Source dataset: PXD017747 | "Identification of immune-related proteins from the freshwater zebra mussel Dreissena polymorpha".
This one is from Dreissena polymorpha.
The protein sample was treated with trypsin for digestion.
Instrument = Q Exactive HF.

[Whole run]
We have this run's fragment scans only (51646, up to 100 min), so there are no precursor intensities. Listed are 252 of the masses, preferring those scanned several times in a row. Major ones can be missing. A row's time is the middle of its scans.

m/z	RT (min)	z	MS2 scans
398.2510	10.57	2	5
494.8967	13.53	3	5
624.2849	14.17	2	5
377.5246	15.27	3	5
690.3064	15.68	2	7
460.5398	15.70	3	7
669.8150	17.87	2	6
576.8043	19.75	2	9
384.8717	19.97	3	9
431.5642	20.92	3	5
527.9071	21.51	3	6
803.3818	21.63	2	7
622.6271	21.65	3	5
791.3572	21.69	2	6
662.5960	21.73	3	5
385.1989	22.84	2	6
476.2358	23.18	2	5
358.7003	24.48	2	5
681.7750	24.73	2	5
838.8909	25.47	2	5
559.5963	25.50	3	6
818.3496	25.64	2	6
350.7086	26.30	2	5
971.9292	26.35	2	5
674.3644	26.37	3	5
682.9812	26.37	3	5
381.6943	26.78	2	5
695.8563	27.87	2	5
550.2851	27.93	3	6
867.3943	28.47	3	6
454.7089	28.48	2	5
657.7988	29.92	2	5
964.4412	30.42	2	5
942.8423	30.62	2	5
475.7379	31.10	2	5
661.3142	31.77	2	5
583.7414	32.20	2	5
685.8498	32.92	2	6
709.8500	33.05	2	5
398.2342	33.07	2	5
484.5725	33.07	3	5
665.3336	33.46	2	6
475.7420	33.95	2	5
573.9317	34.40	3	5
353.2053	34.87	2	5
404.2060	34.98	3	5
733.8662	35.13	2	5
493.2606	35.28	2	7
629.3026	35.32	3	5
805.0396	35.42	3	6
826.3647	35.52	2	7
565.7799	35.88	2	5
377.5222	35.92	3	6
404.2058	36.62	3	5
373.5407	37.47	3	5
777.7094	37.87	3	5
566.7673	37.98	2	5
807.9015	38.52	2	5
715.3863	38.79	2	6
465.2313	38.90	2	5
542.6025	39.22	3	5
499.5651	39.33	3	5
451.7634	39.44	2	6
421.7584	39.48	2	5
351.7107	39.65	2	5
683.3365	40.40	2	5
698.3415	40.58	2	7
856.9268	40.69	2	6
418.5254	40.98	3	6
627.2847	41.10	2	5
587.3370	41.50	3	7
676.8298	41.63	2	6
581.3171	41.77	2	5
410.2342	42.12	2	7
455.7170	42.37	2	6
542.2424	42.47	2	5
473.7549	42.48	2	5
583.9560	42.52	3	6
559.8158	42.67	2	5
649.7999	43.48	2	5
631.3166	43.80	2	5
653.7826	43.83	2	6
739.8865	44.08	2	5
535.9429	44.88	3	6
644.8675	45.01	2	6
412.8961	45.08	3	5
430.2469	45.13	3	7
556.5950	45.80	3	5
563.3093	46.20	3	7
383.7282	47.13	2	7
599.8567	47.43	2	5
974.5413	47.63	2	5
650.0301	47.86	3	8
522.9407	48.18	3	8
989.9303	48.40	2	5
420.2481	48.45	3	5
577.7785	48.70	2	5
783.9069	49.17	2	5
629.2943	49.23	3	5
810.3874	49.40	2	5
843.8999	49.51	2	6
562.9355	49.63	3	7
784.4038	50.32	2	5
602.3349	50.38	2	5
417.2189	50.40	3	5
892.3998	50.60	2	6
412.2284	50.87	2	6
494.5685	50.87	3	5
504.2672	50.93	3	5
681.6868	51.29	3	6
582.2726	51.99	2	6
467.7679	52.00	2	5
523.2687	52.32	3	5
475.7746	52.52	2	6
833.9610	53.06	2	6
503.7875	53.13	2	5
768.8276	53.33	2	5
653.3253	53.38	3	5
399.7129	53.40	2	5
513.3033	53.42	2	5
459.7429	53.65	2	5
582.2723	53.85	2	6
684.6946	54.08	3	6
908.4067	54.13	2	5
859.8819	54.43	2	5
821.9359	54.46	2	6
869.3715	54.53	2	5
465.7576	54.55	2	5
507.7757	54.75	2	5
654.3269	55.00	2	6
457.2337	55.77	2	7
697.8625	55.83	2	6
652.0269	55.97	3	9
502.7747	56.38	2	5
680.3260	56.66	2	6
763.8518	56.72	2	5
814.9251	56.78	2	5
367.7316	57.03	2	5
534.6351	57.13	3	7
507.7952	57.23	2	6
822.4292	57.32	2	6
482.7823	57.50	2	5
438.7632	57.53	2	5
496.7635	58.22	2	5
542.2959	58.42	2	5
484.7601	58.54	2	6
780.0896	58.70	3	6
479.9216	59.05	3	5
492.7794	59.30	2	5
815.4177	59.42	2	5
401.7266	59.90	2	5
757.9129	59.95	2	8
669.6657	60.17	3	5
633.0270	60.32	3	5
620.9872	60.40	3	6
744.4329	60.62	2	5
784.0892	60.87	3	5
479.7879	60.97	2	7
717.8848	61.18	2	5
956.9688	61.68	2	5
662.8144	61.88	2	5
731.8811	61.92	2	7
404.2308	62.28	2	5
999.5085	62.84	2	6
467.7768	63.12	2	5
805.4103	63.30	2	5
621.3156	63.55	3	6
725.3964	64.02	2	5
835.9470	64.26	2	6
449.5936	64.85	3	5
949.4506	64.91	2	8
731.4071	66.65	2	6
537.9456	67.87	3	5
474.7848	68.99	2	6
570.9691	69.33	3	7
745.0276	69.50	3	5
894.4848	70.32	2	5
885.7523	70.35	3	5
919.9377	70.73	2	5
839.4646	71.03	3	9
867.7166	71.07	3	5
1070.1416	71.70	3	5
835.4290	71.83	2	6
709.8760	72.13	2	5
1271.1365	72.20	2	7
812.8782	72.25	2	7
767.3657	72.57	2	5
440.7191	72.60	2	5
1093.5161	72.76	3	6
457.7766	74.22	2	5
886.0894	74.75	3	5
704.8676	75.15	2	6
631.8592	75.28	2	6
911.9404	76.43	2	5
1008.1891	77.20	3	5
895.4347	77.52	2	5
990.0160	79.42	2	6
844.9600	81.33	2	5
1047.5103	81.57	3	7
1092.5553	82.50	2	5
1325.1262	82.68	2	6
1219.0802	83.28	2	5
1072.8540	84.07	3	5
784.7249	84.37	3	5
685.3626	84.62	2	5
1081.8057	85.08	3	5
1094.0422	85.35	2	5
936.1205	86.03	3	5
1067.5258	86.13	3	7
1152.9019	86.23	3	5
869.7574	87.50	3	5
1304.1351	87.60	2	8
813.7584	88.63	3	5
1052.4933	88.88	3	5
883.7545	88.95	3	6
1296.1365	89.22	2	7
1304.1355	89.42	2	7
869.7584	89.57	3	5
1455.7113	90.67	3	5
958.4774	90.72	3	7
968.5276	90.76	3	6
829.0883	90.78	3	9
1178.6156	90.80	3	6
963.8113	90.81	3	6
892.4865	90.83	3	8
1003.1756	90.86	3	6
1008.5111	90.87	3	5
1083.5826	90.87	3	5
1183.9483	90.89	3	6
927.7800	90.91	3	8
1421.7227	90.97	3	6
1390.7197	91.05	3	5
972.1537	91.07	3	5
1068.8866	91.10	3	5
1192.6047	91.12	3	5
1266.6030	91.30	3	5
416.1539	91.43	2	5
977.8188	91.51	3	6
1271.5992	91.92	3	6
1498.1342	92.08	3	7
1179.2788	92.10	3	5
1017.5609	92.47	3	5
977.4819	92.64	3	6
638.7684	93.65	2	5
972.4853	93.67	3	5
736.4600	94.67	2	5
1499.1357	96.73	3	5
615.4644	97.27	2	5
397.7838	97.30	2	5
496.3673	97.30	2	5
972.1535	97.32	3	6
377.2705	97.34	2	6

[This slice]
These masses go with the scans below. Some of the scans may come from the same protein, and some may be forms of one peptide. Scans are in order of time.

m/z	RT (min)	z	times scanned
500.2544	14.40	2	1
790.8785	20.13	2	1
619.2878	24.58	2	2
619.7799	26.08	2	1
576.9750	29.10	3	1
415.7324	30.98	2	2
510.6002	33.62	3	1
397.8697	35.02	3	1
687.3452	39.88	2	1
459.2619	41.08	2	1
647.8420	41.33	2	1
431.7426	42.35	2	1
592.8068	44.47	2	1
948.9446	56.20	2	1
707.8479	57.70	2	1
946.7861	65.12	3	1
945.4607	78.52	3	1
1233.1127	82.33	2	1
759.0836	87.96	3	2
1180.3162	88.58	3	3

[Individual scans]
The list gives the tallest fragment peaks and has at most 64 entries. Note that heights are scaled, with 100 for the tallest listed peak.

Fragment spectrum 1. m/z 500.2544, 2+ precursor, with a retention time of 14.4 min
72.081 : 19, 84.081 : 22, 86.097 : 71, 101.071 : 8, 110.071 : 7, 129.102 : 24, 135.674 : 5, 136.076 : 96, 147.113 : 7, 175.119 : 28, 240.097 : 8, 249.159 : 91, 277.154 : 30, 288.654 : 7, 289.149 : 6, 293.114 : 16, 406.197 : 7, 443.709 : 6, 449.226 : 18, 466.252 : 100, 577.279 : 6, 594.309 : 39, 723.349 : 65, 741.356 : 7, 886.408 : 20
Shortlist:
  LYEQPGHR	99%
Protein: C1q domain-containing protein (DPMN_143321, A0A9D4GDG1)
Ion assignments: 86.097 = imm. L/I | 101.071 = imm. Q | 110.071 = imm. H | 136.076 = imm. Y | 175.119 = y1 | 249.159 = a2 | 277.154 = b2 | 289.149 = y5-NH3++ | 293.114 = internal-YE | 406.197 = b3 | 443.709 = y7++ | 449.226 = y4-NH3 | 466.252 = y4 | 577.279 = y5-NH3 | 594.309 = y5 | 723.349 = y6 | 886.408 = y7

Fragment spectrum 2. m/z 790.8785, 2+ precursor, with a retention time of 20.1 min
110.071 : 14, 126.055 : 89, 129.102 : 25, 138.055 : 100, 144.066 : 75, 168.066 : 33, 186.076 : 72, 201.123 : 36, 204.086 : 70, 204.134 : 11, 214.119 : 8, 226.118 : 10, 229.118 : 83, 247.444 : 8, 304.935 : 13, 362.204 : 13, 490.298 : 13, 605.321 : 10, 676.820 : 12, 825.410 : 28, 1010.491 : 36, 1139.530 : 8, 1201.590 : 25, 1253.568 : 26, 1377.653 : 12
Shortlist:
  VEVNEGQGYDKGTGK	99%
Protein: C1q domain-containing protein (DPMN_141410, A0A9D4G9X7)
Ion assignments: 129.102 = y1-H2O | 201.123 = a2 | 204.134 = y2 | 229.118 = b2 | 362.204 = y4 | 490.298 = y5 | 605.321 = y6 | 676.820 = y13++ | 825.410 = y8 | 1010.491 = y10 | 1139.530 = y11 | 1253.568 = y12

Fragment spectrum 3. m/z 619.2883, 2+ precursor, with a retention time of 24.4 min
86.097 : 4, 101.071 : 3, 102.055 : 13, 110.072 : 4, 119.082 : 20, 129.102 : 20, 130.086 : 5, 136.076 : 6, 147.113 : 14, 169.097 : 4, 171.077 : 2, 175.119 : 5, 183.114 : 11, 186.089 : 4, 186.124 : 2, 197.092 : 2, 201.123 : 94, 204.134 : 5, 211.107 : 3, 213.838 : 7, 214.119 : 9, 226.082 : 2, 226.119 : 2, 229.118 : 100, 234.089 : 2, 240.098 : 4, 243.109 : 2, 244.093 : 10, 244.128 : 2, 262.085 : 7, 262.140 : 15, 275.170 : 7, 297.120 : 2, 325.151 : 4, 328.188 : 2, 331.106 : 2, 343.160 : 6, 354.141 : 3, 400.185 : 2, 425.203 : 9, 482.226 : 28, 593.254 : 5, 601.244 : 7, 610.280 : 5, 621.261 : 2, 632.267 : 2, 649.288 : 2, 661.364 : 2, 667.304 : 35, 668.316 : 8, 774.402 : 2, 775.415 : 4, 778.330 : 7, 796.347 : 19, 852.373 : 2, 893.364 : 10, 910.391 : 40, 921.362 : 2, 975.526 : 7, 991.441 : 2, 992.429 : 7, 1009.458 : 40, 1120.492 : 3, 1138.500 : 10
Relative to scan 2, the neutral mass is about 343.18 Da lighter. Recurring here: scan 2's b2. Moved by the same mass: scan 2's y5 to 147.113 (y1 here), y6 to 262.140 (y2 here), y8 to 482.226 (y4 here), y10 to 667.304 (y6 here), y11 to 796.347 (y7 here).
Shortlist:
  VEVNEGQGYDK	99%
Protein: C1q domain-containing protein (DPMN_141410, A0A9D4G9X7)
Ion assignments: 101.071 = imm. Q | 102.055 = imm. E | 129.102 = y1-H2O | 130.086 = y1-NH3 | 136.076 = imm. Y | 147.113 = y1 | 186.089 = internal-GQ | 186.124 = internal-VN-CO | 201.123 = a2 | 211.107 = b2-H2O | 214.119 = internal-VN | 226.082 = internal-NE-H2O | 229.118 = b2 | 243.109 = internal-GQG | 244.093 = internal-NE | 244.128 = y2-H2O | 262.140 = y2 | 325.151 = y6-H2O++ | 328.188 = b3 | 343.160 = internal-EVN | 400.185 = internal-VNEG | 425.203 = y3 | 482.226 = y4 | 593.254 = y5-NH3 | 610.280 = y5 | 649.288 = y6-H2O | 667.304 = y6 | 778.330 = y7-H2O | 796.347 = y7 | 893.364 = y8-NH3 | 910.391 = y8 | 991.441 = y9-H2O | 992.429 = y9-NH3 | 1009.458 = y9 | 1120.492 = y10-H2O | 1138.500 = y10

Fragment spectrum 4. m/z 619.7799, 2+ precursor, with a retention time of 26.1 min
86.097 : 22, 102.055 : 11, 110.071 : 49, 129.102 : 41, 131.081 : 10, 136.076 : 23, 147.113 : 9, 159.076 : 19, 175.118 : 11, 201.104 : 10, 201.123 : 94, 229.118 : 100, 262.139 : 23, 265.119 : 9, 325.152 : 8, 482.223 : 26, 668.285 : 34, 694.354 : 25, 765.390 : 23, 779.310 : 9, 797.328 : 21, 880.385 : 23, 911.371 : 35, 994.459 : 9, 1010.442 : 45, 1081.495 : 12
Relative to scan 3, this peptide measures about 0.98 Da heavier. The peaks in common include that scan's b2, y1, y2 and y4. Moved by the same mass: scan 3's y6 to 668.285, y7 to 797.328, y8 to 911.371, y9 to 1010.442.
Shortlist:
  VEVNEGQ[Deamidated]GYDK	95%
Protein: C1q domain-containing protein (DPMN_141410, A0A9D4G9X7)
Ion assignments: 102.055 = imm. E | 129.102 = y1-H2O | 136.076 = imm. Y | 147.113 = y1 | 201.123 = a2 | 229.118 = b2 | 262.139 = y2 | 482.223 = y4 | 668.285 = y6 | 797.328 = y7 | 911.371 = y8 | 1010.442 = y9

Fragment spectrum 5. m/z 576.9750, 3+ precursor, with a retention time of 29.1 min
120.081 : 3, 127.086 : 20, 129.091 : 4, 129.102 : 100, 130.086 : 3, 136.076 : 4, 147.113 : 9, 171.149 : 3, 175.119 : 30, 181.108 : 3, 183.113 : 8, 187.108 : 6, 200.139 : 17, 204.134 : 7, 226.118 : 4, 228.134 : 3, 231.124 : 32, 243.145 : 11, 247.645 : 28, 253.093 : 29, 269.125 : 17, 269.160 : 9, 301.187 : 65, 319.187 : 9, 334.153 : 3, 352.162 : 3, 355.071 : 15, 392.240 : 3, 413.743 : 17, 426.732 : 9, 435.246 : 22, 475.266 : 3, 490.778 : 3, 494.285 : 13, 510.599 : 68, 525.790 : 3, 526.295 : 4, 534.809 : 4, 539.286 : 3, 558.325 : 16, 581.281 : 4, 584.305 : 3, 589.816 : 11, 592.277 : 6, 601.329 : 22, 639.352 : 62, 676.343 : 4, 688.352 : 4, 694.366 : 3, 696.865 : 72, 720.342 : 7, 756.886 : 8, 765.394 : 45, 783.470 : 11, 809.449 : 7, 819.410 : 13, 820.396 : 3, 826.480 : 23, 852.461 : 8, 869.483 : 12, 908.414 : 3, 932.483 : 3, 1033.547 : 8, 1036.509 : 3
Shortlist:
  AKHDVQTIVQDYRR	99%
Protein: C1q domain-containing protein (DPMN_143321, A0A9D4GDG1)
Ion assignments: 136.076 = imm. Y | 175.119 = y1 | 183.113 = b2-NH3 | 200.139 = b2 | 247.645 = y3++ | 319.187 = b3-H2O | 352.162 = internal-HDV | 475.266 = y7++ | 494.285 = y3 | 510.599 = y12+++ | 525.790 = y8++ | 589.816 = y9++ | 639.352 = y10++ | 688.352 = y11-NH3++ | 696.865 = y11++ | 720.342 = y5-NH3 | 756.886 = y12-NH3++ | 765.394 = y12++ | 819.410 = y6-NH3 | 1033.547 = y8-NH3

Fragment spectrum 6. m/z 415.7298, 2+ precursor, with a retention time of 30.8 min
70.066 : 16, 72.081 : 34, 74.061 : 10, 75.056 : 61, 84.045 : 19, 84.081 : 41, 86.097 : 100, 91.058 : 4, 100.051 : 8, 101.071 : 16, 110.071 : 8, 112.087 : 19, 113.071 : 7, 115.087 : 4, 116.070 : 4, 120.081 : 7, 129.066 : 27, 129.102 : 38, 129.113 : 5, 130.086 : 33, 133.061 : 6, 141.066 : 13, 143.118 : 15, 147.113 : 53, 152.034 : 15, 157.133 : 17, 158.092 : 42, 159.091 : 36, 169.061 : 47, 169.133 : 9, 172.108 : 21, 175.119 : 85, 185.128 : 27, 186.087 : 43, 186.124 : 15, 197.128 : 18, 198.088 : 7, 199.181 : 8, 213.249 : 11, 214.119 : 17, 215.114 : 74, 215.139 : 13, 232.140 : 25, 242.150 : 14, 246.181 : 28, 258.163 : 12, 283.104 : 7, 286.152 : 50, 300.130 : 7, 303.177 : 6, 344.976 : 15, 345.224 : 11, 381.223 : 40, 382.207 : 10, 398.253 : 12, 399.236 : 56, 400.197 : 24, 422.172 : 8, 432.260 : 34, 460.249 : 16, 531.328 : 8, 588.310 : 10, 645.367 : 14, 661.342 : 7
Shortlist:
  GQNVWVK	75%
  something else	25%
Protein: C1q domain-containing protein (DPMN_143321, A0A9D4GDG1), if the peptide is right
Ion assignments: 72.081 = imm. V | 84.045 = imm. Q-NH3 | 84.081 = imm. K-NH3 | 101.071 = imm. Q | 129.102 = y1-H2O | 130.086 = y1-NH3 | 147.113 = y1 | 158.092 = a2 | 159.091 = imm. W | 169.061 = b2-NH3 | 186.087 = b2 | 246.181 = y2 | 283.104 = b3-NH3 | 300.130 = b3 | 400.197 = internal-NVW | 432.260 = y3 | 531.328 = y4 | 645.367 = y5

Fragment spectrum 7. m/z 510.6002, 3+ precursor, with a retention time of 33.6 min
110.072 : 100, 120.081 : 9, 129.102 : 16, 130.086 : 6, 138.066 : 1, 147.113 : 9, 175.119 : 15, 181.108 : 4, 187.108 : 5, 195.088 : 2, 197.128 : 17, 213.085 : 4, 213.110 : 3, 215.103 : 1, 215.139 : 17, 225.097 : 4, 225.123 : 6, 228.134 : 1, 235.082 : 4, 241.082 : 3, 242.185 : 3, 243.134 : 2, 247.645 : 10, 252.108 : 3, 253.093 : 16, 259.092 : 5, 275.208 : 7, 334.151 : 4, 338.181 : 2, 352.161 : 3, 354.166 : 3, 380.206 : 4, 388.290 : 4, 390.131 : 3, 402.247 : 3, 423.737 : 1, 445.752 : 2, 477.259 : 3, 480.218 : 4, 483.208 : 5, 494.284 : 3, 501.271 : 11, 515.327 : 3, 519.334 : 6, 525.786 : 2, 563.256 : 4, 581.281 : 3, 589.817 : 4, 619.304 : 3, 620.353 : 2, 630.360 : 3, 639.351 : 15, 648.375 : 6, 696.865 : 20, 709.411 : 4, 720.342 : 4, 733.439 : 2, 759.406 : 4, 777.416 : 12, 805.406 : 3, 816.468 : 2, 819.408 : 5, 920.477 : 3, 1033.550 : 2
Relative to scan 5, the neutral mass is about 199.12 Da lighter. Shared peaks include that scan's y1, y3, y3++, y8++, y9++, y10++ and y11++.
Shortlist:
  HDVQTIVQDYRR	99%
Protein: C1q domain-containing protein (DPMN_143321, A0A9D4GDG1)
Ion assignments: 110.072 = imm. H | 175.119 = y1 | 187.108 = internal-DV-CO | 197.128 = internal-TI-H2O | 215.103 = internal-DV | 215.139 = internal-TI | 225.097 = a2 | 228.134 = internal-VQ | 235.082 = b2-H2O | 247.645 = y3++ | 253.093 = b2 | 334.151 = b3-H2O | 352.161 = b3 | 477.259 = y3-NH3 | 480.218 = b4 | 494.284 = y3 | 525.786 = y8++ | 563.256 = b5-H2O | 589.817 = y9++ | 639.351 = y10++ | 696.865 = y11++ | 720.342 = y5-NH3 | 819.408 = y6-NH3 | 1033.550 = y8-NH3

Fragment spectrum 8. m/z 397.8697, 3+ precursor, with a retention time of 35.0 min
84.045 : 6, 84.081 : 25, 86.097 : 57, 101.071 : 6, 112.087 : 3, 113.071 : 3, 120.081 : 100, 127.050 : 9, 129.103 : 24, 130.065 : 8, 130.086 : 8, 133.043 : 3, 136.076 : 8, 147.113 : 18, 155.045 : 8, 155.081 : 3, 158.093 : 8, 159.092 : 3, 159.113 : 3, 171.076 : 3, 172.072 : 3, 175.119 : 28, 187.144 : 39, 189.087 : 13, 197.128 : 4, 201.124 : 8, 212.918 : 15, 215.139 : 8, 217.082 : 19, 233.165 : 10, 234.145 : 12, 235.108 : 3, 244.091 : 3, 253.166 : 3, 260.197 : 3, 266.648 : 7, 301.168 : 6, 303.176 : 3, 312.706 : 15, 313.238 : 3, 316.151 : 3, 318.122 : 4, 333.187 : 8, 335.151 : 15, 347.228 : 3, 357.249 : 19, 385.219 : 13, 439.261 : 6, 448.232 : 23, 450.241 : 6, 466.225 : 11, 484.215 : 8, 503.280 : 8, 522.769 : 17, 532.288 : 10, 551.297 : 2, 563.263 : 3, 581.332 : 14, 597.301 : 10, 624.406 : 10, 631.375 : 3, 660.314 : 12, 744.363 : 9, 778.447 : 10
Shortlist:
  FLRDPDIC[Carbamidomethyl]R	99%
Protein: Glutathione synthetase (DPMN_140451, A0A9D4JHE7)
Ion assignments: 86.097 = imm. L/I | 112.087 = imm. R-NH3 | 120.081 = imm. F | 133.043 = imm. C(cam) | 158.093 = y1-NH3 | 175.119 = y1 | 233.165 = a2 | 266.648 = b4++ | 318.122 = y2-NH3 | 335.151 = y2 | 385.219 = internal-LRD | 448.232 = y3 | 466.225 = y7++ | 484.215 = internal-RDPD | 522.769 = y8++ | 532.288 = b4 | 563.263 = y4 | 660.314 = y5 | 744.363 = b6
Looks chimeric with: VSEVFKDQLK (3+), giving 147.113 = y1 | 260.197 = y2 | 316.151 = b3 | 503.280 = y4 | 631.375 = y5 | 778.447 = y6

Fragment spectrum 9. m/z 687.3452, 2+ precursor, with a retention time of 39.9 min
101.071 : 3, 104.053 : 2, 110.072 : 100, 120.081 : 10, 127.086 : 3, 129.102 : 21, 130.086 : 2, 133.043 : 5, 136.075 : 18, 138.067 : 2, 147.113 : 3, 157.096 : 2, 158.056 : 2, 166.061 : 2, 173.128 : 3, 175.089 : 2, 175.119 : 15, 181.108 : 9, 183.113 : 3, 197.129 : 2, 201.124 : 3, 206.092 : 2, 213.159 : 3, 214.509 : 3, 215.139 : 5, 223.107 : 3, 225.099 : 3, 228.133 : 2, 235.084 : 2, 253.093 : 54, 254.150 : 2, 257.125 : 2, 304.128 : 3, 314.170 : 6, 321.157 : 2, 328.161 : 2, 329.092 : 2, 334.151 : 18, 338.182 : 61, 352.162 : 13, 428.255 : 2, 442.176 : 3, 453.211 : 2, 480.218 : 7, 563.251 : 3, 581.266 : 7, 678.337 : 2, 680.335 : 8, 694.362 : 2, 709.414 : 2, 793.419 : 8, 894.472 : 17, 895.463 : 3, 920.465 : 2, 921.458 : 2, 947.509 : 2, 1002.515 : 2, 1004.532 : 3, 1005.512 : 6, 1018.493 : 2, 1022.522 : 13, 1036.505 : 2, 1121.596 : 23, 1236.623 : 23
Relative to scan 7, this peptide measures about 156.10 Da lighter. The peaks in common include scan 7's b2, b3, b4 and y1. Moved by the same mass: that scan's y3 to 338.182 (y2 here).
Shortlist:
  HDVQTIVQDYR	99%
Protein: C1q domain-containing protein (DPMN_143321, A0A9D4GDG1)
Ion assignments: 101.071 = imm. Q | 110.072 = imm. H | 136.075 = imm. Y | 175.119 = y1 | 197.129 = internal-TI-H2O | 213.159 = internal-IV | 215.139 = internal-TI | 225.099 = a2 | 228.133 = internal-VQ | 235.084 = b2-H2O | 253.093 = b2 | 321.157 = y2-NH3 | 334.151 = b3-H2O | 338.182 = y2 | 352.162 = b3 | 453.211 = y3 | 480.218 = b4 | 563.251 = b5-H2O | 581.266 = b5 | 678.337 = prec-H2O++ | 680.335 = y5 | 793.419 = b7 | 894.472 = y7 | 1018.493 = b9-H2O | 1022.522 = y8 | 1036.505 = b9 | 1121.596 = y9 | 1236.623 = y10

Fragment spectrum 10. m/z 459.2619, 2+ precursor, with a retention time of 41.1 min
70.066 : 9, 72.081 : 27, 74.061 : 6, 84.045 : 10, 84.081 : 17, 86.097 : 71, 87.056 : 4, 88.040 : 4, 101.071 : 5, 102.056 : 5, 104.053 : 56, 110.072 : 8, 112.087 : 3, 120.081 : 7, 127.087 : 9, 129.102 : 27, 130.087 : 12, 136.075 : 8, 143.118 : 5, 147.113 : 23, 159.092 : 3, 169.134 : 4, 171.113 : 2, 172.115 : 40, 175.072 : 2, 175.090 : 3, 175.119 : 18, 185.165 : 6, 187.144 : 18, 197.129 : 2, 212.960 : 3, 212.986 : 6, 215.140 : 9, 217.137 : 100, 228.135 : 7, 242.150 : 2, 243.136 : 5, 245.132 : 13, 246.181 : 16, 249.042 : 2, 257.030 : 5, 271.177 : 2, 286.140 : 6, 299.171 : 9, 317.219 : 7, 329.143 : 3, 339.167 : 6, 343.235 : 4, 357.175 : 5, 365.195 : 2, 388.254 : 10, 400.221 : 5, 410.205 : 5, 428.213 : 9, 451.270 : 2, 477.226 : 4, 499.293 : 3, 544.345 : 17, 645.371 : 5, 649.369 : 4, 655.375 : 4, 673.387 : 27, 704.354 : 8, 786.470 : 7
Shortlist:
  MLEGVAAVK	95%
Protein: Glyoxylate reductase/hydroxypyruvate reductase (DPMN_168429, A0A9D4IZM8)
Ion assignments: 72.081 = imm. V | 84.045 = imm. E-H2O | 84.081 = imm. K-NH3 | 86.097 = imm. L/I | 102.056 = imm. E | 104.053 = imm. M | 129.102 = y1-H2O | 130.087 = y1-NH3 | 143.118 = internal-VA-CO | 147.113 = y1 | 171.113 = internal-VA | 215.140 = internal-LE-CO | 217.137 = a2 | 228.135 = internal-GVA | 242.150 = internal-VAA | 243.136 = internal-LE | 245.132 = b2 | 246.181 = y2 | 286.140 = internal-EGV | 299.171 = internal-GVAA | 317.219 = y3 | 357.175 = internal-EGVA | 388.254 = y4 | 544.345 = y6 | 655.375 = y7-H2O | 673.387 = y7 | 786.470 = y8

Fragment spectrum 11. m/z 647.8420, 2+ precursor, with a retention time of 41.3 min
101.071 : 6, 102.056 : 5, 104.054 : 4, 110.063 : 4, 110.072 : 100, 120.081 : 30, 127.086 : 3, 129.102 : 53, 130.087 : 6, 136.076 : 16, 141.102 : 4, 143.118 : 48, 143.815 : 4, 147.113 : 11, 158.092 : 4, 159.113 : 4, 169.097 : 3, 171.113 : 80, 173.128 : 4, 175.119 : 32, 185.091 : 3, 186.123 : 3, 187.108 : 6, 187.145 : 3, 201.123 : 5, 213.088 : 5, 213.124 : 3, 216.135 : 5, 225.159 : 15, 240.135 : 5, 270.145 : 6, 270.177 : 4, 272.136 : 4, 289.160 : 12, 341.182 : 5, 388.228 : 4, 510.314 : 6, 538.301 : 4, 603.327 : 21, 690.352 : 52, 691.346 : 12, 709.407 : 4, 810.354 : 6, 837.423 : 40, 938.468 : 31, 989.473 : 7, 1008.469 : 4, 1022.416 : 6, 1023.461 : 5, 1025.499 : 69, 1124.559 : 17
Shortlist:
  VAVSTFSSQVNR	99%
Protein: VWFA domain-containing protein (DPMN_014839, A0A9D4NA07)
Ion assignments: 101.071 = imm. Q | 120.081 = imm. F | 143.118 = a2 | 158.092 = y1-NH3 | 159.113 = internal-VS-CO | 169.097 = internal-VS-H2O | 171.113 = b2 | 175.119 = y1 | 187.108 = internal-VS | 270.177 = b3 | 272.136 = y2-NH3 | 289.160 = y2 | 388.228 = y3 | 603.327 = y5 | 690.352 = y6 | 837.423 = y7 | 938.468 = y8 | 1008.469 = y9-NH3 | 1025.499 = y9 | 1124.559 = y10

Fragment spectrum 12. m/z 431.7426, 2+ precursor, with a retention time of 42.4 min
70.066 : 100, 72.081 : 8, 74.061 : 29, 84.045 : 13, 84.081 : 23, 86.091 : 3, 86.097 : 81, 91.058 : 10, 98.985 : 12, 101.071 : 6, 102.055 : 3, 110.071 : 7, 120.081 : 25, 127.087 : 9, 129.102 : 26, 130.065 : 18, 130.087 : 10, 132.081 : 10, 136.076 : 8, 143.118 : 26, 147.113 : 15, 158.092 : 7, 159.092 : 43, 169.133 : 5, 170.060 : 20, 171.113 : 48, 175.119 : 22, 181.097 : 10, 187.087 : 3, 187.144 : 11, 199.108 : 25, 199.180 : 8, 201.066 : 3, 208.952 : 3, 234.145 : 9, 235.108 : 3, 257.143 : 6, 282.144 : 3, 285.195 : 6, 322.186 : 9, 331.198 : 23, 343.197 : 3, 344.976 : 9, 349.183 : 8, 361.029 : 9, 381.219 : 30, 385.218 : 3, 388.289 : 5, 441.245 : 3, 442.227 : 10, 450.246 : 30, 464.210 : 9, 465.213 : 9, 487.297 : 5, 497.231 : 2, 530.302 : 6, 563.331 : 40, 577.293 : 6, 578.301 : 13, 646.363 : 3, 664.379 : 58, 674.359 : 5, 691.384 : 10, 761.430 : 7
Shortlist:
  TPTIQFR	99%
Protein: C1q domain-containing protein (DPMN_141410, A0A9D4G9X7)
Ion assignments: 70.066 = imm. P | 74.061 = a1 | 84.045 = imm. Q-NH3 | 86.097 = imm. L/I | 101.071 = imm. Q | 120.081 = imm. F | 158.092 = y1-NH3 | 171.113 = a2 | 175.119 = y1 | 181.097 = b2-H2O | 199.108 = b2 | 282.144 = b3-H2O | 322.186 = y2 | 343.197 = internal-TIQ | 381.219 = y6++ | 450.246 = y3 | 563.331 = y4 | 646.363 = y5-H2O | 664.379 = y5 | 761.430 = y6

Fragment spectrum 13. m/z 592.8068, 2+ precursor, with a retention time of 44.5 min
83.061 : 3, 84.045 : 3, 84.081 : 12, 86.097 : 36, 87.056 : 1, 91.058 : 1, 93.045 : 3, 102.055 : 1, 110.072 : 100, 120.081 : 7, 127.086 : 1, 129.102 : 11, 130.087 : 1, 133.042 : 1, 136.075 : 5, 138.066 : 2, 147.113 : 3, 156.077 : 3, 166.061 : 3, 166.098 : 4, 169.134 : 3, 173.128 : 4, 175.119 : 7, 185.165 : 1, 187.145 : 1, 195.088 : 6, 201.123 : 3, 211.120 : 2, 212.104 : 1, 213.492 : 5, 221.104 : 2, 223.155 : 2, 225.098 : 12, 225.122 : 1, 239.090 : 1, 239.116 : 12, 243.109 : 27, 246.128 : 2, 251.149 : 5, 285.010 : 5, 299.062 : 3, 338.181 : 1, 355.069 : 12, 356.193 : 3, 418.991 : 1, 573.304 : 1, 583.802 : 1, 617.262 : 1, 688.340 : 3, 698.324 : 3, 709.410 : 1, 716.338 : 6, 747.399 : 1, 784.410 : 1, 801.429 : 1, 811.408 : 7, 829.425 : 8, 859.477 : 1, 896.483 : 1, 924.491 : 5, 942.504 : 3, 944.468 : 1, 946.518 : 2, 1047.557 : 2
Shortlist:
  HTSFSGVLIHS	99%
Protein: C1q domain-containing protein (DPMN_143321, A0A9D4GDG1)
Ion assignments: 86.097 = imm. L/I | 110.072 = imm. H | 120.081 = imm. F | 211.120 = a2 | 221.104 = b2-H2O | 223.155 = internal-IH-CO | 225.098 = y2-H2O | 239.116 = b2 | 243.109 = y2 | 251.149 = internal-IH | 338.181 = y3-H2O | 356.193 = y3 | 583.802 = prec-H2O++ | 617.262 = b6 | 688.340 = a7 | 698.324 = b7-H2O | 716.338 = b7 | 801.429 = a8 | 811.408 = b8-H2O | 829.425 = b8 | 859.477 = y8 | 924.491 = b9-H2O | 942.504 = b9 | 1047.557 = y10

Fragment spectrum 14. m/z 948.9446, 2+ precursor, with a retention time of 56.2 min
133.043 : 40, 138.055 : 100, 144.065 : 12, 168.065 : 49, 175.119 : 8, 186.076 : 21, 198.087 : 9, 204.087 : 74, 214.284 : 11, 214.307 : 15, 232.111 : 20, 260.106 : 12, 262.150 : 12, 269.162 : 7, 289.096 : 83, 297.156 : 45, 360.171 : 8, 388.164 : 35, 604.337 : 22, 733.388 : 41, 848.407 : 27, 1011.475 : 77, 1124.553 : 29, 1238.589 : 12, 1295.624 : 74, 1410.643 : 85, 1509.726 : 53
Shortlist:
  GAC[Carbamidomethyl]VVDGNIYDEGATISR	99%
Protein: Uncharacterized protein (DPMN_026335, A0A9D4LSD1)
Ion assignments: 133.043 = imm. C(cam) | 175.119 = y1 | 232.111 = internal-C[Carbamidomethyl]V-CO | 260.106 = internal-C[Carbamidomethyl]V | 262.150 = y2 | 289.096 = b3 | 360.171 = a4 | 388.164 = b4 | 604.337 = y6 | 733.388 = y7 | 848.407 = y8 | 1011.475 = y9 | 1124.553 = y10 | 1238.589 = y11 | 1295.624 = y12 | 1410.643 = y13 | 1509.726 = y14

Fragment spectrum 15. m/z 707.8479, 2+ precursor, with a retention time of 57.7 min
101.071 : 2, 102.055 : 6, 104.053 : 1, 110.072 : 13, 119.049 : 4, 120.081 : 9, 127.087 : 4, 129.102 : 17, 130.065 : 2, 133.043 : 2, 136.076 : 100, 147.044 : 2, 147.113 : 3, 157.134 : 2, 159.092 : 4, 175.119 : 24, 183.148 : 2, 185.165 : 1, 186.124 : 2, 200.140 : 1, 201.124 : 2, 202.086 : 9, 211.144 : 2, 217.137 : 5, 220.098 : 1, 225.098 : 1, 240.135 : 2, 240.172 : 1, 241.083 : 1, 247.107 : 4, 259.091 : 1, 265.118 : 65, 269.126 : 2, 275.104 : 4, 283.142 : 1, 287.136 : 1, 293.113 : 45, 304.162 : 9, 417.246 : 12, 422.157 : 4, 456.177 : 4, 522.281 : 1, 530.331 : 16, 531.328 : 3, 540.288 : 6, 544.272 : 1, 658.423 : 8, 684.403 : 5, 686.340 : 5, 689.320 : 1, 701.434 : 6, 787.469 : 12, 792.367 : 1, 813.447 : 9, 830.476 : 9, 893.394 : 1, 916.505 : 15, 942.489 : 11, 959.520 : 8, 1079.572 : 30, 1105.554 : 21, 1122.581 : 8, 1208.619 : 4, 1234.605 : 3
Shortlist:
  YEYEEK[Carbamyl]LLER	90%
Protein: C1q domain-containing protein (DPMN_143321, A0A9D4GDG1)
Ion assignments: 102.055 = imm. E | 136.076 = imm. Y | 175.119 = y1 | 241.083 = internal-EE-H2O | 259.091 = internal-EE | 265.118 = a2 | 275.104 = b2-H2O | 287.136 = y2-NH3 | 293.113 = b2 | 304.162 = y2 | 417.246 = y3 | 422.157 = internal-EYE | 456.177 = b3 | 530.331 = y4 | 684.403 = y5-NH3 | 701.434 = y5 | 813.447 = y6-NH3 | 830.476 = y6 | 942.489 = y7-NH3 | 959.520 = y7 | 1105.554 = y8-NH3 | 1122.581 = y8 | 1234.605 = y9-NH3

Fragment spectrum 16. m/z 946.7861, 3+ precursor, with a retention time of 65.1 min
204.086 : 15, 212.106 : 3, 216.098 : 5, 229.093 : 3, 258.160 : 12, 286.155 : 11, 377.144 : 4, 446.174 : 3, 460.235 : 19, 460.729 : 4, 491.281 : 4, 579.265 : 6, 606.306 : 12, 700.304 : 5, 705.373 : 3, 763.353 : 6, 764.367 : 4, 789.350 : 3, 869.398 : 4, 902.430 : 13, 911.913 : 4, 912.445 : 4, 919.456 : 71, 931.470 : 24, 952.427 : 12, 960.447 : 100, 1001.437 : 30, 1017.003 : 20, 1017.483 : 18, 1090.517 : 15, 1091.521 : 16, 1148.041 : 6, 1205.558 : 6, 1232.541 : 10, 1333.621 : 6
Shortlist:
  LTTNNDFLPSGGAGC[Carbamidomethyl]IVSDPSRPC[Carbamidomethyl]FR	90%
Protein: Peroxidase (DPMN_105256, A0A9D4K317)
Ion assignments: 216.098 = internal-TN | 229.093 = internal-NN | 377.144 = internal-NDF | 460.235 = y7++ | 579.265 = y4 | 789.350 = b7-NH3 | 902.430 = b8-NH3 | 911.913 = y17++ | 919.456 = b8 | 960.447 = y18++ | 1017.003 = y19++ | 1090.517 = y20++ | 1148.041 = y21++

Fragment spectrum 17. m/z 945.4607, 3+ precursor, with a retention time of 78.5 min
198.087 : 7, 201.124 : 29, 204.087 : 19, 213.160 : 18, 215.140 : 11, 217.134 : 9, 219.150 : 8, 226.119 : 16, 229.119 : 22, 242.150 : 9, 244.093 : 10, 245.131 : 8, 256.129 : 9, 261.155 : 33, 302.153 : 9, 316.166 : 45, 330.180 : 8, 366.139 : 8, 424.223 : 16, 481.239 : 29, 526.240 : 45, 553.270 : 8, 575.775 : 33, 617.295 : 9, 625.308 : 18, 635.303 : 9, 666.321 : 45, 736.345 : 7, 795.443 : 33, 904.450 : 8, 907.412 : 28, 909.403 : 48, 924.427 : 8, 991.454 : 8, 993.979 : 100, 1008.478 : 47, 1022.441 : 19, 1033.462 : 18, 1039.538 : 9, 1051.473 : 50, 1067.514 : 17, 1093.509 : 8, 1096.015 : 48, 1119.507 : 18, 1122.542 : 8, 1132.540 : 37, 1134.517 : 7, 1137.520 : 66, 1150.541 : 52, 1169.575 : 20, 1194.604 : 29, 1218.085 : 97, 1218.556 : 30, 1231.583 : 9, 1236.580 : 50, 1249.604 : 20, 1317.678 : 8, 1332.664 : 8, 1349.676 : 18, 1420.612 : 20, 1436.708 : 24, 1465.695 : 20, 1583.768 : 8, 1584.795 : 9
Shortlist:
  TPATTFTSGNGVVFSQVEVNEGQGYNK selected as M+3	80%
  TPATTFTSGN[Deamidated]GVVFSQVEVNEGQGYNK selected as M+2	5%
The extra dalton could be deamidation or an isotope peak.
Protein: C1q domain-containing protein (DPMN_143321, A0A9D4GDG1)
Ion assignments for the leading candidate: 242.150 = a3 | 261.155 = y2 | 424.223 = y3 | 481.239 = y4 | 666.321 = y6 | 909.403 = y8 | 991.454 = y9-NH3 | 1008.478 = y9 | 1119.507 = y10-H2O | 1137.520 = y10 | 1218.556 = y11-H2O | 1236.580 = y11

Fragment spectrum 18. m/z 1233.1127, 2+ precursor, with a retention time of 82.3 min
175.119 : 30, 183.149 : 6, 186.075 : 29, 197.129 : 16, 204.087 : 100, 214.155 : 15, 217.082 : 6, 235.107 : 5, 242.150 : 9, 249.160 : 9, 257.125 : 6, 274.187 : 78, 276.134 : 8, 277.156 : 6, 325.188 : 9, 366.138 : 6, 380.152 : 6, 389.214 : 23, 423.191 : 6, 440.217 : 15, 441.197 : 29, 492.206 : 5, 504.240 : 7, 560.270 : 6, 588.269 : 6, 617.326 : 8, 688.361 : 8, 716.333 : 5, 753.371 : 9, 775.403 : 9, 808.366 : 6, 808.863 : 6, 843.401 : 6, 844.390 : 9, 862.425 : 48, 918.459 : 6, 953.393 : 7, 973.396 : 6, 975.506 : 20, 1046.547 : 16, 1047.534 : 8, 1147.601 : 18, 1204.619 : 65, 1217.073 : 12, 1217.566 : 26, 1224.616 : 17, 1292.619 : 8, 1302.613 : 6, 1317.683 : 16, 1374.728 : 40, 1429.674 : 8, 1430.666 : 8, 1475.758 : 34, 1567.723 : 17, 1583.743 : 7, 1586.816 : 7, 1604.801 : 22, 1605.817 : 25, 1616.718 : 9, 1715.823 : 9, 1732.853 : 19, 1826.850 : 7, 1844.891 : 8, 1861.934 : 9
Shortlist: none found

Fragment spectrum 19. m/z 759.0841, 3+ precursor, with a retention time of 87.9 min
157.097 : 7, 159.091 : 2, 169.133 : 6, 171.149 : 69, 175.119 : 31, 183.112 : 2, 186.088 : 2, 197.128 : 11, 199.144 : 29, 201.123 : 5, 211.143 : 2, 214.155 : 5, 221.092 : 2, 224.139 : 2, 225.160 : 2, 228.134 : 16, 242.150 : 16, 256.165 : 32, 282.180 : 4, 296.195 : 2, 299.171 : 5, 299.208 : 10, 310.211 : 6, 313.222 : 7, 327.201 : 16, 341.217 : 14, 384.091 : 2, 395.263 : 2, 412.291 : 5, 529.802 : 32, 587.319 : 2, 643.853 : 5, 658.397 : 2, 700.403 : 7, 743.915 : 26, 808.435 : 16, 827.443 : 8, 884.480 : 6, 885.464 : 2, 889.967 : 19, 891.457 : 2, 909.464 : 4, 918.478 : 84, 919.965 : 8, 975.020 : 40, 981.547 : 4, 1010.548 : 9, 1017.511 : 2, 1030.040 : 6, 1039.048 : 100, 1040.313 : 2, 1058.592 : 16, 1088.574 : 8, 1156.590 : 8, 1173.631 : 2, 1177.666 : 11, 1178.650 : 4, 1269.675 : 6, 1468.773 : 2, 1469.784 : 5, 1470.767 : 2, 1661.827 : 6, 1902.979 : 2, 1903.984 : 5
Shortlist:
  VVGALGYESLLDTLGEVIRDR	99%
Protein: Uncharacterized protein (DPMN_083588, A0A9D3Y9L5)
Ion assignments: 157.097 = internal-VG | 171.149 = a2 | 175.119 = y1 | 183.112 = internal-SL-H2O | 199.144 = b2 | 201.123 = internal-SL | 221.092 = internal-GY | 228.134 = internal-VGA | 242.150 = internal-GAL | 256.165 = b3 | 299.171 = internal-GALG | 299.208 = a4 | 327.201 = b4 | 341.217 = internal-VGAL | 529.802 = y9++ | 587.319 = y10++ | 643.853 = y11++ | 658.397 = y5 | 700.403 = y12++ | 743.915 = y13++ | 808.435 = y14++ | 827.443 = y7-NH3 | 889.967 = y15++ | 909.464 = y16-H2O++ | 918.478 = y16++ | 975.020 = y17++ | 1010.548 = y18++ | 1030.040 = y19-H2O++ | 1039.048 = y19++ | 1058.592 = y9 | 1088.574 = y20++ | 1156.590 = y10-NH3 | 1173.631 = y10 | 1269.675 = y11-NH3 | 1469.784 = y13-NH3

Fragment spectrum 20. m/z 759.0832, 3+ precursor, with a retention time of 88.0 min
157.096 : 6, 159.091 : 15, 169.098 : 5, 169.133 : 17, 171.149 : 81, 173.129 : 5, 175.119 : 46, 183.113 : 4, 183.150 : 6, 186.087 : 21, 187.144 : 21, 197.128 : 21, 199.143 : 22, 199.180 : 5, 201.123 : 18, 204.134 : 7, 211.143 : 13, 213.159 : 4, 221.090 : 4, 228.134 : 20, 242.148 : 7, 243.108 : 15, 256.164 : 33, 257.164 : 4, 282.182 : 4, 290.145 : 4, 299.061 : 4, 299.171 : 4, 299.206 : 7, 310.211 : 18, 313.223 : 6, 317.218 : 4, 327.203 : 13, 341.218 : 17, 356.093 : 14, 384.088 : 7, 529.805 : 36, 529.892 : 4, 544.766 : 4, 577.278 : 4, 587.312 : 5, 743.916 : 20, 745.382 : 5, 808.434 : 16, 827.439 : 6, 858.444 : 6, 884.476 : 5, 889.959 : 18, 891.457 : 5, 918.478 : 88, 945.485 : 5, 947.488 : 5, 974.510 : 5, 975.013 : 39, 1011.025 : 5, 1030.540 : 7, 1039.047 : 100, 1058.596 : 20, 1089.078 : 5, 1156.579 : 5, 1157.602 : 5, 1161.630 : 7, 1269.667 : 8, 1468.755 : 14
Same precursor as scan 19 and at about the same time. Recurring here: scan 19's y9++, y10++, y13++, y14++, y15++, y16++, y17++ and y19++.
Shortlist:
  VVGALGYESLLDTLGEVIRDR	99%
Protein: Uncharacterized protein (DPMN_083588, A0A9D3Y9L5)
Ion assignments: 157.096 = internal-VG | 171.149 = a2 | 173.129 = internal-SL-CO | 175.119 = y1 | 183.113 = internal-SL-H2O | 199.143 = b2 | 201.123 = internal-SL | 213.159 = internal-VI | 221.090 = internal-GY | 228.134 = internal-VGA | 242.148 = internal-GAL | 256.164 = b3 | 290.145 = y2 | 299.171 = internal-GALG | 299.206 = a4 | 327.203 = b4 | 341.218 = internal-VGAL | 529.805 = y9++ | 587.312 = y10++ | 743.916 = y13++ | 808.434 = y14++ | 827.439 = y7-NH3 | 858.444 = b9-H2O | 889.959 = y15++ | 918.478 = y16++ | 975.013 = y17++ | 1030.540 = y19-NH3++ | 1039.047 = y19++ | 1058.596 = y9 | 1156.579 = y10-NH3 | 1269.667 = y11-NH3

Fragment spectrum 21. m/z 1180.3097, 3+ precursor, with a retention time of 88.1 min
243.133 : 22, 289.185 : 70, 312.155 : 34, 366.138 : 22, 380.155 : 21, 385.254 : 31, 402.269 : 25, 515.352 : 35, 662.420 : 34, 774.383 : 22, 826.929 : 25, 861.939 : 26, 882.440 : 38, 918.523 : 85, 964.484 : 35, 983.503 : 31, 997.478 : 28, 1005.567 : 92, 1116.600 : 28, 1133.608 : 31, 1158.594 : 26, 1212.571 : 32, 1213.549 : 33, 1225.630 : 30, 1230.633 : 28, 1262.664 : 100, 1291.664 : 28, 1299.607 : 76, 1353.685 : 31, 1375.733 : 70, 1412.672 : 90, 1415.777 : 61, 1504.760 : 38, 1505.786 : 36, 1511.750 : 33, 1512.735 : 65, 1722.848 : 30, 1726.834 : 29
Shortlist:
  VVPVDTDFVGPHLLTTSAALEIEQSGQAFLLAAK selected as M+1	60%
  something else	40%
Protein: Peroxidase (DPMN_105256, A0A9D4K317), if the peptide is right
Ion assignments: 289.185 = y3 | 312.155 = internal-PVD | 402.269 = y4 | 515.352 = y5 | 662.420 = y6 | 1005.567 = y10 | 1116.600 = y11-NH3 | 1262.664 = y12 | 1505.786 = y29-H2O++

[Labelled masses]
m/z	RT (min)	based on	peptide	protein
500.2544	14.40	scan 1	LYEQPGHR	C1q domain-containing protein (A0A9D4GDG1)
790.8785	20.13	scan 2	VEVNEGQGYDKGTGK	C1q domain-containing protein (A0A9D4G9X7)
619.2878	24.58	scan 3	VEVNEGQGYDK	C1q domain-containing protein (A0A9D4G9X7)
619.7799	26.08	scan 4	VEVNEGQ[Deamidated]GYDK	C1q domain-containing protein (A0A9D4G9X7)
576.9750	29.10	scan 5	AKHDVQTIVQDYRR	C1q domain-containing protein (A0A9D4GDG1)
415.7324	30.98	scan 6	GQNVWVK (uncertain)	C1q domain-containing protein (A0A9D4GDG1), if the peptide is right
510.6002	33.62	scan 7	HDVQTIVQDYRR	C1q domain-containing protein (A0A9D4GDG1)
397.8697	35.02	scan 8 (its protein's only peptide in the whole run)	FLRDPDIC[Carbamidomethyl]R	Glutathione synthetase (A0A9D4JHE7) (rests on one peptide)
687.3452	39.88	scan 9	HDVQTIVQDYR	C1q domain-containing protein (A0A9D4GDG1)
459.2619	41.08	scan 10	MLEGVAAVK	Glyoxylate reductase/hydroxypyruvate reductase (A0A9D4IZM8)
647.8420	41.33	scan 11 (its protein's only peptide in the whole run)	VAVSTFSSQVNR	VWFA domain-containing protein (A0A9D4NA07) (rests on one peptide)
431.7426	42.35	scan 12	TPTIQFR	C1q domain-containing protein (A0A9D4G9X7)
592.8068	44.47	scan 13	HTSFSGVLIHS	C1q domain-containing protein (A0A9D4GDG1)
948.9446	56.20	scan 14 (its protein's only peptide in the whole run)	GAC[Carbamidomethyl]VVDGNIYDEGATISR	Uncharacterized protein (A0A9D4LSD1) (rests on one peptide)
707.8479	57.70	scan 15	YEYEEK[Carbamyl]LLER	C1q domain-containing protein (A0A9D4GDG1)
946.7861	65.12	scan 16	LTTNNDFLPSGGAGC[Carbamidomethyl]IVSDPSRPC[Carbamidomethyl]FR	Peroxidase (A0A9D4K317)
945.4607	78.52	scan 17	TPATTFTSGNGVVFSQVEVNEGQGYNK selected as M+3 (uncertain)	C1q domain-containing protein (A0A9D4GDG1)
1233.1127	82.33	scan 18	no label	-
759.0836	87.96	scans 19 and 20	VVGALGYESLLDTLGEVIRDR	Uncharacterized protein (A0A9D3Y9L5)
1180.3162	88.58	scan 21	VVPVDTDFVGPHLLTTSAALEIEQSGQAFLLAAK selected as M+1 (uncertain)	Peroxidase (A0A9D4K317), if the peptide is right

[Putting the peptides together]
- Scans 1, 5, 7, 9, 13, 15 and 17: 7 peptides of C1q domain-containing protein (DPMN_143321, A0A9D4GDG1). These scans cover residues 31-40, 83-96, 120-146 and 225-243 of its 243 residues. Scan 6 may belong here too.
- Scans 2, 3, 4 and 12: 3 peptides of C1q domain-containing protein (DPMN_141410, A0A9D4G9X7). These scans cover residues 136-142 and 165-179 of its 270 residues.